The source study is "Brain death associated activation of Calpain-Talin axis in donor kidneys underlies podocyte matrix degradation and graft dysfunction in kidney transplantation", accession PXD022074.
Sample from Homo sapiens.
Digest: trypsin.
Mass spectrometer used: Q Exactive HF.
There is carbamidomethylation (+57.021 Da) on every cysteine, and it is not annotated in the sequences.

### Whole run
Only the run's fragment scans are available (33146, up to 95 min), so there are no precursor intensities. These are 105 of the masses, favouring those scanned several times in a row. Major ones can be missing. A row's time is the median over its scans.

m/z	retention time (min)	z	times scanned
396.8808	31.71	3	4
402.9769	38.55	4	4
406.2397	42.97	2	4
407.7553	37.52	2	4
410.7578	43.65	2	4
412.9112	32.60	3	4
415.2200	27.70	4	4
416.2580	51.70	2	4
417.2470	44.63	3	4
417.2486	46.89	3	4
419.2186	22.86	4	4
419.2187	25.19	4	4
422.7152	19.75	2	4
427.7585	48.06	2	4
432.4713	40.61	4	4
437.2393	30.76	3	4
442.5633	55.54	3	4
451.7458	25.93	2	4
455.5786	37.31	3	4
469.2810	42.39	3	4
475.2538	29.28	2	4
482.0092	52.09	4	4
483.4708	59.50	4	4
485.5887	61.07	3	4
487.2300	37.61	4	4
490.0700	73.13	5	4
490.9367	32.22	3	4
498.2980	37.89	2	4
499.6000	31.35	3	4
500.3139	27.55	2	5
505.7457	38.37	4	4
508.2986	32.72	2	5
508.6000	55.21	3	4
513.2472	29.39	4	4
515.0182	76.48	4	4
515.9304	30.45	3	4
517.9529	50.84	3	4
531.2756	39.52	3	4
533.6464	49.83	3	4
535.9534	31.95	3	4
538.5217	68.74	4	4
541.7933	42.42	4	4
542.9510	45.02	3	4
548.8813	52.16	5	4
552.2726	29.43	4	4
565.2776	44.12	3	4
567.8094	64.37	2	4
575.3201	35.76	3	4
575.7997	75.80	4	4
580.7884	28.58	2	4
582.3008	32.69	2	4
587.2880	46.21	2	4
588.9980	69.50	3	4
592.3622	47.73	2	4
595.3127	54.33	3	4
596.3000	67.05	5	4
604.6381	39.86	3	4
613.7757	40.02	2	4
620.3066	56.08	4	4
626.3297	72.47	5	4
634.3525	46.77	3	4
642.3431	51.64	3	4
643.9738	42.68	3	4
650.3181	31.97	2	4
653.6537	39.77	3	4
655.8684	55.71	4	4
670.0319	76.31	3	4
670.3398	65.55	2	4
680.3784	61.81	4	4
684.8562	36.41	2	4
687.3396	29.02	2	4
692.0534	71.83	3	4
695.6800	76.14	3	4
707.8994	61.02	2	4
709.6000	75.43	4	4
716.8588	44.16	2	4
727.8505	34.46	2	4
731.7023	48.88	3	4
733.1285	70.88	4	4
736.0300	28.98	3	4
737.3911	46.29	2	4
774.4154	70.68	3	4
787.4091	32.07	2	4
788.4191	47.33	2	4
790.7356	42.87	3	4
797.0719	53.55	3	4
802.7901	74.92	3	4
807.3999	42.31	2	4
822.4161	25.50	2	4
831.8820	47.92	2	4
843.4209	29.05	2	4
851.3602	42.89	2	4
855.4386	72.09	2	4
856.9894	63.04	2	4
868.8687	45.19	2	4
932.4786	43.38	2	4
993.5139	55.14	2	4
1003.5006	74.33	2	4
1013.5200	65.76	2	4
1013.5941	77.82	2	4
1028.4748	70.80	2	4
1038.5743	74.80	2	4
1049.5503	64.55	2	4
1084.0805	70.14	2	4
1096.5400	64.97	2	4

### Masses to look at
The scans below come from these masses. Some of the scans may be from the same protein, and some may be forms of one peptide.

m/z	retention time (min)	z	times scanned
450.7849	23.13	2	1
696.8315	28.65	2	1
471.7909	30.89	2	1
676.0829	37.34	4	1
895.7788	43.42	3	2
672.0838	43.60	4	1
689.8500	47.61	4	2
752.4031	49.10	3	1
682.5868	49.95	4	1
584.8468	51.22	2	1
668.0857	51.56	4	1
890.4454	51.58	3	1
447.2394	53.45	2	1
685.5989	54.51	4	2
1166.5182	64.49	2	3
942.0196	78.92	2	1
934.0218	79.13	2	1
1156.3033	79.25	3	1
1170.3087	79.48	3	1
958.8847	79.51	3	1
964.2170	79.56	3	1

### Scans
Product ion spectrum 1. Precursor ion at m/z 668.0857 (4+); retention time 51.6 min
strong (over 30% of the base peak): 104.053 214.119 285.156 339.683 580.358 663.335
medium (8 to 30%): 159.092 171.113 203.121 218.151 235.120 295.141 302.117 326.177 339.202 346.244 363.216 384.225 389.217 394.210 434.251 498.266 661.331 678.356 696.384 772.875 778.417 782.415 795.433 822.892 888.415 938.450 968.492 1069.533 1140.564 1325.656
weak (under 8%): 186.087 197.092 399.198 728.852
Leading candidate: VNAVNPTVVMTSMGQATWSDPHKAK, very high
Marked peaks:
580.358,y5
285.156,b3
214.119,b2
339.683,y6-NH3++
663.335,y12++
104.053,imm(M)
1140.564,y10
1069.533,y9
968.492,y8
822.892,y15++
678.356,b7-H2O
1325.656,y12
888.415,y16++
363.216,internal PHK
498.266,b5
795.433,b8
235.120,internal PH
171.113,internal AV
434.251,internal PHKA
218.151,y2
159.092,imm(W)
346.244,y3
782.415,y7
384.225,b4
778.417,b8-NH3
728.852,y13++
186.087,internal NA
197.092,b2-NH3
399.198,internal NAVN

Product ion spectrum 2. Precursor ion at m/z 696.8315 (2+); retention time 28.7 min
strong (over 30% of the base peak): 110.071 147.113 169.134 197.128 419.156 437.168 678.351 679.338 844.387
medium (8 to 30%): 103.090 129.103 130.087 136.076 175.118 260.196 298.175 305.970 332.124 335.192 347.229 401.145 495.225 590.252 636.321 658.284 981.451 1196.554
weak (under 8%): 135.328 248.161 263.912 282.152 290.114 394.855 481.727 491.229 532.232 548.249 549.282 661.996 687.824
Leading candidate: [Delta:H(2)C(2)]-AVTNHSVYCSTK, high
Marked peaks:
169.134,a2
197.128,b2
844.387,y7
147.113,y1
110.071,imm(H)
129.103,y1-H2O
136.076,imm(Y)
981.451,y8
636.321,b6
298.175,b3
658.284,y5
130.087,y1-NH3
590.252,y10-NH3++
335.192,y3
495.225,y4
1196.554,y10
248.161,y2
491.229,y8++
548.249,y9++
687.824,parent-H2O++
549.282,b5

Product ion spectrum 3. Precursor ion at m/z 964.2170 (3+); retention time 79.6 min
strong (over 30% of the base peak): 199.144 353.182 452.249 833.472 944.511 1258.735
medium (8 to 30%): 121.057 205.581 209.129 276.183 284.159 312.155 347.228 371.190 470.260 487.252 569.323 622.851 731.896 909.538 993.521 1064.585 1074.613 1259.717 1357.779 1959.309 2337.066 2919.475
Leading candidate: [Acetyl]-ALGSVGPVDLLVNNAAVALLQPFLEVTK, low
Marked peaks:
833.472,y7
353.182,b4-H2O
944.511,y8-NH3
452.249,b5-H2O
1258.735,y11
199.144,a2
487.252,internal PFLE
284.159,b3
371.190,b4
347.228,y3
1074.613,y9
470.260,b5
1064.585,b11
209.129,b2-H2O
312.155,internal PVD

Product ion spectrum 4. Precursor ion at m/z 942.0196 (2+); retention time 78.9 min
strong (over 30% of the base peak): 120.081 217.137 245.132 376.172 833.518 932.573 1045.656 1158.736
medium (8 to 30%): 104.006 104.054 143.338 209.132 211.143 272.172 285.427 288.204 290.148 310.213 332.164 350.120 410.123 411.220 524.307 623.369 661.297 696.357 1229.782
Leading candidate: MLMMM[Oxidation]ALLVPLVYTIK, moderate; alternatively MLMM[Oxidation]MALLVPLVYTIK, very low
Marked peaks (first sequence):
833.518,y7
245.132,b2
1045.656,y9
932.573,y8
376.172,b3
217.137,a2
1158.736,y10
524.307,y4
310.213,internal LVP
1229.782,y11
350.120,internal MM[Oxidation]A
332.164,internal M[Oxidation]AL
623.369,y5
211.143,internal PL
104.054,imm(M)
410.123,internal MMM[Oxidation]

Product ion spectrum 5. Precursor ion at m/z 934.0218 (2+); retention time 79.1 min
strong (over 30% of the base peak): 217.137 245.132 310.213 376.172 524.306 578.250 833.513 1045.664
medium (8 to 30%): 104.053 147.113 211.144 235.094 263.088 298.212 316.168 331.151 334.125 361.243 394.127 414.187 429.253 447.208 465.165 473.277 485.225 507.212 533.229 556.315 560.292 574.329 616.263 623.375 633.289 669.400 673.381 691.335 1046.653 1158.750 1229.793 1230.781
Leading candidate: MLMMMALLVPLVYTIK, very high
Marked peaks:
833.513,y7
245.132,b2
376.172,b3
217.137,a2
524.306,y4
310.213,internal LVP
1045.664,y9
447.208,internal MMAL
263.088,internal MM
211.144,internal PL
1229.793,y11
104.053,imm(M)
473.277,internal PLVY
623.375,y5
334.125,internal MMA
394.127,internal MMM
1158.750,y10
361.243,y3
235.094,internal MM-CO
316.168,internal MAL
507.212,b4
429.253,internal MALL
465.165,internal MMMA
298.212,internal ALL
147.113,y1

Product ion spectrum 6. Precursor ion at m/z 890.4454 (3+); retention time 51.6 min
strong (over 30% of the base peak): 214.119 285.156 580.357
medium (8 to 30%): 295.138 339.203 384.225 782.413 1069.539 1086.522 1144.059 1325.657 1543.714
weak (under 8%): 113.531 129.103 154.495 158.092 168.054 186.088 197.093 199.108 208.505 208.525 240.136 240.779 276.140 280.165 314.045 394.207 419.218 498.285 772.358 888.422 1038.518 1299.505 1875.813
The same neutral mass as scan 1, in a different charge state and at about the same time. Shared peaks include that scan's b2, b3, b4, y5, y7, y9, y12 and y16++.
Leading candidate: VNAVNPTVVMTSMGQATWSDPHKAK, high
Marked peaks:
285.156,b3
214.119,b2
580.357,y5
1086.522,y20++
1325.657,y12
1543.714,y14
782.413,y7
1069.539,y9
384.225,b4
186.088,internal NA
129.103,y1-H2O
888.422,y16++
772.358,y14++
197.093,b2-NH3
199.108,internal PT
158.092,internal NA-CO

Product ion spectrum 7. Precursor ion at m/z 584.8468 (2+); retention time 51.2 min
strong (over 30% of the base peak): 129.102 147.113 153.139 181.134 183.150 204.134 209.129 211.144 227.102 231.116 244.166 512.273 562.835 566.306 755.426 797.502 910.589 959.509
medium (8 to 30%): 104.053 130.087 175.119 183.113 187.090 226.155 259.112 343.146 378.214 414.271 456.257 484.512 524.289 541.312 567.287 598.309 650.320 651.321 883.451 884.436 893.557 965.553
Leading candidate: [Delta:H(2)C(2)]-TMLNRIPLGK, high
Marked peaks:
129.102,y1-H2O
231.116,a2
910.589,y8
204.134,y2
755.426,b6
147.113,y1
797.502,y7
414.271,y4
893.557,y8-NH3
130.087,y1-NH3
965.553,b8
104.053,imm(M)
378.214,b6++
259.112,b2

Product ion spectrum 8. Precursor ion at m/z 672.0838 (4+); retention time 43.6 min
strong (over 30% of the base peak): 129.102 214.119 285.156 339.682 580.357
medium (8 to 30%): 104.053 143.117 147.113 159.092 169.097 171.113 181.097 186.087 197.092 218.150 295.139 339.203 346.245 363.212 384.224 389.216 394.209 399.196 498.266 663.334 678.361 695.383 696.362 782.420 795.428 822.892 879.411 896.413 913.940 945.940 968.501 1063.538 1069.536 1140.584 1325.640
Against scan 6, the neutral mass is about 15.99 Da heavier. Recurring here: that scan's b2, b3, b4, y5, y7 and y9. Moved by the same mass, divided by the ion's charge: that scan's y16++ to 896.413.
Leading candidate: VNAVNPTVVM[Oxidation]TSMGQATWSDPHKAK, high
Marked peaks:
580.357,y5
214.119,b2
285.156,b3
339.682,y6-NH3++
129.102,y1-H2O
663.334,y12++
1069.536,y9
1140.584,y10
498.266,b5
968.501,y8
782.420,y7
896.413,y16++
186.087,internal NA
363.212,internal PHK
171.113,internal AV
678.361,b7-H2O
346.245,y3
159.092,imm(W)
945.940,y17++
218.150,y2
197.092,b2-NH3
822.892,y15++
147.113,y1
795.428,b8
913.940,y17-CH4SO++
104.053,imm(M)
143.117,internal AV-CO
384.224,b4
399.196,internal NAVN
696.362,b7
695.383,y6

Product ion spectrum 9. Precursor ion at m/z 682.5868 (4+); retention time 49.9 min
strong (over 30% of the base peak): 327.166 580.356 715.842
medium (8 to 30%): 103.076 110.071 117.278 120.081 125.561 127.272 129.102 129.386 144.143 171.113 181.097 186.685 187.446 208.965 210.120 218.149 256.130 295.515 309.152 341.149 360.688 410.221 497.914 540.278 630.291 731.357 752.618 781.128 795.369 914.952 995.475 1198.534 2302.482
Leading candidate: [Acetyl]-VNAVNPTVVMTSM[Oxidation]GQATWSDPHKAK, very low; alternatively [Acetyl]-VNAVNPTVVM[Oxidation]TSMGQATWSDPHKAK, very low
Marked peaks (first sequence):
580.356,y5
327.166,b3
129.102,y1-H2O
256.130,b2
540.278,b5
309.152,b3-H2O
110.071,imm(H)
218.149,y2
995.475,y18++

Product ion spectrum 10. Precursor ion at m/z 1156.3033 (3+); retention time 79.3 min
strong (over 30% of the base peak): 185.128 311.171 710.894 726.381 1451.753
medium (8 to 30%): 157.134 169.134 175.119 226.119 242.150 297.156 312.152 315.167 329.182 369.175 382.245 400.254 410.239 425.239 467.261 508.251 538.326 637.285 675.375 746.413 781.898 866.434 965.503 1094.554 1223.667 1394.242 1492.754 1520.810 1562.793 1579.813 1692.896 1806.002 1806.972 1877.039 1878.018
Leading candidate: ALGSVGPVDLLVNNAAVALLQPFLEVTKEAFDR, high
Marked peaks:
1451.753,y12
311.171,b4-H2O
726.381,y12++
185.128,b2
242.150,b3
157.134,a2
1579.813,y13
410.239,b5-H2O
175.119,y1
329.182,b4
1692.896,y14
781.898,y13-NH3++
369.175,internal GPVD
866.434,y7
965.503,y8
508.251,y4
1094.554,y9
467.261,b6-H2O
226.119,internal QP
425.239,internal PVDL
1562.793,y13-NH3
538.326,internal PVDLL

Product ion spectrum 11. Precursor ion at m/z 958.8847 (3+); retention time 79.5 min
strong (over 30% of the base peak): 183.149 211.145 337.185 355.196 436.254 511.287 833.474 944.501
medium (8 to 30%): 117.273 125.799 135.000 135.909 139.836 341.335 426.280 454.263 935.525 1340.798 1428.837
Leading candidate: [Delta:H(2)C(2)]-ALGSVGPVDLLVNNAAVALLQPFLEVTK, low
Marked peaks:
833.474,y7
436.254,b5-H2O
183.149,a2
337.185,b4-H2O
511.287,b6
355.196,b4
944.501,y8-NH3
211.145,b2
454.263,b5
935.525,b10
1340.798,y12-NH3
1428.837,y13

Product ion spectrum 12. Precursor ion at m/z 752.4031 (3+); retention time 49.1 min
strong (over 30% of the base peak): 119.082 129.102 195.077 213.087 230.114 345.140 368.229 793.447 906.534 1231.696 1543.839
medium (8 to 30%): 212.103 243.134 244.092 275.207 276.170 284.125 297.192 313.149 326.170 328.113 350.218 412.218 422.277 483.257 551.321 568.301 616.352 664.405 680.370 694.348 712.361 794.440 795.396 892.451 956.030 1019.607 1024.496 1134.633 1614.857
Leading candidate: TQDPAKAPNTPDILEIEFKK, very high
Marked peaks:
230.114,b2
129.102,y1-H2O
345.140,b3
1231.696,y10
213.087,b2-NH3
368.229,internal PAKA
1543.839,y13
793.447,y6
906.534,y7
664.405,y5
297.192,internal PAK
616.352,y10++
422.277,y3
326.170,internal PDI
212.103,b2-H2O
276.170,internal FK
1019.607,y8
551.321,y4
244.092,internal QD
284.125,internal DPA
712.361,b7
956.030,y17++
1134.633,y9
328.113,b3-NH3
694.348,b7-H2O
275.207,y2
568.301,internal PDILE
412.218,internal DPAK
1614.857,y14
243.134,internal LE
313.149,internal PNT
1024.496,b10

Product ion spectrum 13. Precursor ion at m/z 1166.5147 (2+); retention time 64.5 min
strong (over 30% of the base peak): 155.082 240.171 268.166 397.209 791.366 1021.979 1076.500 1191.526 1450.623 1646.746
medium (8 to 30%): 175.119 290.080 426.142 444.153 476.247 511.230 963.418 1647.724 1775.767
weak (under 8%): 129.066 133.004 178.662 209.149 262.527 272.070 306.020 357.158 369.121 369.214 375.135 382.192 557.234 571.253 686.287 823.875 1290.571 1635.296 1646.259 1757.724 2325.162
Leading candidate: ECPGIEPVCVDLGDWEATER, very high
Marked peaks:
1646.746,y14
397.209,internal PGIE
1021.979,y18++
791.366,y6
1076.500,y9
268.166,internal PGI
1450.623,y12
155.082,internal PG
1191.526,y10
1775.767,y15
963.418,y8
290.080,b2
426.142,b4-H2O
476.247,y4
175.119,y1
444.153,b4
369.121,b3-H2O
823.875,y14++
357.158,internal PVC
272.070,b2-H2O
686.287,b6
375.135,internal CVD
557.234,b5
571.253,internal PVCVD

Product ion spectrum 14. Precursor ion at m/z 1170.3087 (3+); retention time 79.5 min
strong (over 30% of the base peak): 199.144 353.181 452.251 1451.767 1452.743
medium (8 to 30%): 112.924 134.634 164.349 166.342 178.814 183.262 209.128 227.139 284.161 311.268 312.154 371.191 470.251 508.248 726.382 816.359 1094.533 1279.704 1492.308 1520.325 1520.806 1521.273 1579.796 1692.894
Leading candidate: [Acetyl]-ALGSVGPVDLLVNNAAVALLQPFLEVTKEAFDR, low
Marked peaks:
1451.767,y12
353.181,b4-H2O
199.144,a2
452.251,b5-H2O
209.128,b2-H2O
371.191,b4
1692.894,y14
726.382,y12++
1579.796,y13
1520.325,y28++
284.161,b3
1094.533,y9
1492.308,b29-H2O++
312.154,internal PVD
1279.704,y23++
508.248,y4
227.139,b2

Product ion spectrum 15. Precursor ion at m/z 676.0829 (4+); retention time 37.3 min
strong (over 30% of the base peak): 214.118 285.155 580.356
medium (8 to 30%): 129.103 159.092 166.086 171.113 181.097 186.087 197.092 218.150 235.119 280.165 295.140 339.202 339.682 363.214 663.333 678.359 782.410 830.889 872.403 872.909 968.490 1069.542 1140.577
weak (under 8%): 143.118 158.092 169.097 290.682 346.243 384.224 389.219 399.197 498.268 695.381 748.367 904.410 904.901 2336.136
Relative to scan 8, this peptide measures about 16.00 Da heavier. Shared peaks include that scan's y3, y5, y6, y7, y8, y9, y10 and y12++. Shifted by that mass, divided by the ion's charge: that scan's y15++ to 830.889, y16++ to 904.410.
Leading candidate: VNAVNPTVVM[Oxidation]TSM[Oxidation]GQATWSDPHKAK, very high
Marked peaks:
580.356,y5
285.155,b3
214.118,b2
339.682,y6-NH3++
782.410,y7
968.490,y8
1069.542,y9
197.092,b2-NH3
129.103,y1-H2O
159.092,imm(W)
186.087,internal NA
1140.577,y10
171.113,internal AV
235.119,internal PH
363.214,internal PHK
218.150,y2
663.333,y12++
872.403,y16-CH4SO++
830.889,y15++
678.359,b7-H2O
498.268,b5
143.118,internal AV-CO
904.410,y16++
695.381,y6
346.243,y3
290.682,y5++
158.092,internal NA-CO
384.224,b4
399.197,internal NAVN

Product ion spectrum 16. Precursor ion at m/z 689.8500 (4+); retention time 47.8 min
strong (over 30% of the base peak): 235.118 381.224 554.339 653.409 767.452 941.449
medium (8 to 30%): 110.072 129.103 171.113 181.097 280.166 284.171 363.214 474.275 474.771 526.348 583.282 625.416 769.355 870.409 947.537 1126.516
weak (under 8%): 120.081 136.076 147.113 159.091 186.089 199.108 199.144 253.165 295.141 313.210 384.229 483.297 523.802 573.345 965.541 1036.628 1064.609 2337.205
Leading candidate: IRVNAVNPTVVM[Oxidation]TSMGQATWSDPHK via the M+1 peak, low; alternatively IRVNAVNPTVVMTSM[Oxidation]GQATWSDPHK via the M+1 peak, very low
Marked peaks (first sequence):
767.452,b7
381.224,y3
554.339,b5
653.409,b6
941.449,y8
235.118,internal PH
870.409,y7
769.355,y6
1126.516,y10
583.282,y5
181.097,internal PT-H2O
625.416,a6
129.103,y1-H2O
363.214,y3-H2O
474.275,b9-H2O++
284.171,y2
947.537,b9-H2O
171.113,internal AV
474.771,b9-NH3++
110.072,imm(H)
526.348,a5
147.113,y1
199.108,internal PT
159.091,imm(W)
199.144,internal VV
483.297,b4
965.541,b9
573.345,b11-H2O++
1064.609,b10
384.229,b7++
523.802,b10-H2O++
186.089,internal NA
253.165,b2-NH3
1036.628,a10

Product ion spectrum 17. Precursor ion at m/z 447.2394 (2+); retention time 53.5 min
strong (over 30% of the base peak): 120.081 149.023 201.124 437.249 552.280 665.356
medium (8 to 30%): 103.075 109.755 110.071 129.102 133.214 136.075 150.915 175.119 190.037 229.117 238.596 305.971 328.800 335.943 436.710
Leading candidate: DLIDYVR, moderate
Marked peaks:
201.124,a2
665.356,y5
437.249,y3
552.280,y4
136.075,imm(Y)
229.117,b2
175.119,y1

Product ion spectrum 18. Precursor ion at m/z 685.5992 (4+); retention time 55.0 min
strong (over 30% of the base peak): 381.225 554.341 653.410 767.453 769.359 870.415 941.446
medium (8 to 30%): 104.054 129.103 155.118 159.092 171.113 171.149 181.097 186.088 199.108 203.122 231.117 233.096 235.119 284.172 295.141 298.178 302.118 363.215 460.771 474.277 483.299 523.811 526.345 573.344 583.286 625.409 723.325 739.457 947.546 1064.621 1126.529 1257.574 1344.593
Leading candidate: IRVNAVNPTVVMTSMGQATWSDPHK, very high
Marked peaks:
767.453,b7
381.225,y3
653.410,b6
554.341,b5
870.415,y7
941.446,y8
769.359,y6
1126.529,y10
583.286,y5
235.119,internal PH
181.097,internal PT-H2O
104.054,imm(M)
947.546,b9-H2O
171.113,internal AV
625.409,a6
474.277,b9-H2O++
526.345,a5
363.215,y3-H2O
573.344,b11-H2O++
159.092,imm(W)
203.122,internal VM-CO
233.096,internal MT
186.088,internal NA
739.457,a7
1064.621,b10
284.172,y2
199.108,internal PT
523.811,b10-H2O++
1344.593,y12
298.178,internal PTV
129.103,y1-H2O
483.299,b4
723.325,y13++
1257.574,y11
231.117,internal VM

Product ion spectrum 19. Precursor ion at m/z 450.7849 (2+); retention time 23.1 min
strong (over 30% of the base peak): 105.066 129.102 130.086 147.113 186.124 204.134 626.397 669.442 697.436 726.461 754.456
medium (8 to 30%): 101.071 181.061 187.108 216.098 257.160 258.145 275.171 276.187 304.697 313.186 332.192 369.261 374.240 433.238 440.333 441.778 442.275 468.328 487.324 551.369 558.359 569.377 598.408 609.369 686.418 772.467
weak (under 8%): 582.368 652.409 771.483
Leading candidate: RVLVTGAGK, very high
Marked peaks:
129.102,y1-H2O
204.134,y2
669.442,a7
626.397,b6
130.086,y1-NH3
147.113,y1
754.456,b8
697.436,b7
186.124,y2-H2O
726.461,a8
275.171,y3
442.275,parent-NH3++
258.145,y3-NH3
433.238,y5
468.328,b4
276.187,b5-H2O++
332.192,y4
187.108,y2-NH3
441.778,parent-H2O++
257.160,y3-H2O
569.377,b5
440.333,a4
304.697,b6-H2O++
369.261,b3
551.369,b5-H2O
609.369,b6-NH3

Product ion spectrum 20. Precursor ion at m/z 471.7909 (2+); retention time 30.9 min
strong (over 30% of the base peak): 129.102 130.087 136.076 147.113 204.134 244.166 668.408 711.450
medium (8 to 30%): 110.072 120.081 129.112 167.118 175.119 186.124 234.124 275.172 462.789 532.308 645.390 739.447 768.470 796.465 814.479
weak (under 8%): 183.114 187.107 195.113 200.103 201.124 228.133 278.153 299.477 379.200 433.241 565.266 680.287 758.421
Against scan 19, this peptide measures about 42.01 Da heavier. The peaks in common include scan 19's y1, y2, y3 and y5. Moved by the same mass: scan 19's b6 to 668.408, b7 to 739.447, b8 to 796.465.
Leading candidate: [Acetyl]-RVLVTGAGK, high
Marked peaks:
129.102,y1-H2O
147.113,y1
204.134,y2
711.450,a7
130.087,y1-NH3
668.408,b6
739.447,b7
796.465,b8
186.124,y2-H2O
645.390,y7
275.172,y3
532.308,y6
768.470,a8
462.789,parent-H2O++
129.112,imm(R)
433.241,y5
187.107,y2-NH3

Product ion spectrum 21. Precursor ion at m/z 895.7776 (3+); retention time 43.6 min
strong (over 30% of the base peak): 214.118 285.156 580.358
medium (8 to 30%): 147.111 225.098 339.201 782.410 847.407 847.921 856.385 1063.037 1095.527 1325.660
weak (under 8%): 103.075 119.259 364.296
Leading candidate: VNAVNPTVVM[Oxidation]TSMGQATWSDPHKAK, low; alternatively VNAVNPTVVMTSM[Oxidation]GQATWSDPHKAK, low
Marked peaks (first sequence):
285.156,b3
214.118,b2
580.358,y5
782.410,y7
1325.660,y12
147.111,y1

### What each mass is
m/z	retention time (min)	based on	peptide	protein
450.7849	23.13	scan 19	RVLVTGAGK	DCXR
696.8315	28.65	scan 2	[Delta:H(2)C(2)]-AVTNHSVYCSTK	DCXR
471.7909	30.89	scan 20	[Acetyl]-RVLVTGAGK	DCXR
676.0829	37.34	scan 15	VNAVNPTVVM[Oxidation]TSM[Oxidation]GQATWSDPHKAK	DCXR
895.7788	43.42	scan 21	VNAVNPTVVM[Oxidation]TSMGQATWSDPHKAK (site uncertain)	DCXR
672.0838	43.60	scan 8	VNAVNPTVVM[Oxidation]TSMGQATWSDPHKAK	DCXR
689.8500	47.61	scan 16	IRVNAVNPTVVM[Oxidation]TSMGQATWSDPHK via the M+1 peak (site uncertain)	DCXR
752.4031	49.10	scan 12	TQDPAKAPNTPDILEIEFKK	ASS1
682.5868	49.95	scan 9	[Acetyl]-VNAVNPTVVMTSM[Oxidation]GQATWSDPHKAK (only a guess)	DCXR, if the peptide is right
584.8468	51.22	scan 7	[Delta:H(2)C(2)]-TMLNRIPLGK	DCXR
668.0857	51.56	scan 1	VNAVNPTVVMTSMGQATWSDPHKAK	DCXR
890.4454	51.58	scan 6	VNAVNPTVVMTSMGQATWSDPHKAK	DCXR
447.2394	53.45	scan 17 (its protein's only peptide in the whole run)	DLIDYVR (uncertain)	NOP16, if the peptide is right (rests on one peptide)
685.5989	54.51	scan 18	IRVNAVNPTVVMTSMGQATWSDPHK	DCXR
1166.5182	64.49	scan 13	ECPGIEPVCVDLGDWEATER	DCXR
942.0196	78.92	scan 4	MLMMM[Oxidation]ALLVPLVYTIK (site uncertain)	CYC1
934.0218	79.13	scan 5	MLMMMALLVPLVYTIK	CYC1
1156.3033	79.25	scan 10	ALGSVGPVDLLVNNAAVALLQPFLEVTKEAFDR	DCXR
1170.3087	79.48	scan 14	[Acetyl]-ALGSVGPVDLLVNNAAVALLQPFLEVTKEAFDR (only a guess)	DCXR, if the peptide is right
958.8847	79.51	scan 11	[Delta:H(2)C(2)]-ALGSVGPVDLLVNNAAVALLQPFLEVTK (only a guess)	DCXR, if the peptide is right
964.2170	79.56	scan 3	[Acetyl]-ALGSVGPVDLLVNNAAVALLQPFLEVTK (only a guess)	DCXR, if the peptide is right

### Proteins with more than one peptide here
- Scans 1, 2, 6, 7, 8, 10, 13, 15, 16, 18, 19, 20 and 21: 7 peptides of L-xylulose reductase (DCXR, Q7Z4W1). These scans cover residues 9-17, 50-102, 142-153 and 172-208 of its 244 residues. Scans 3, 9, 11 and 14 may belong here too.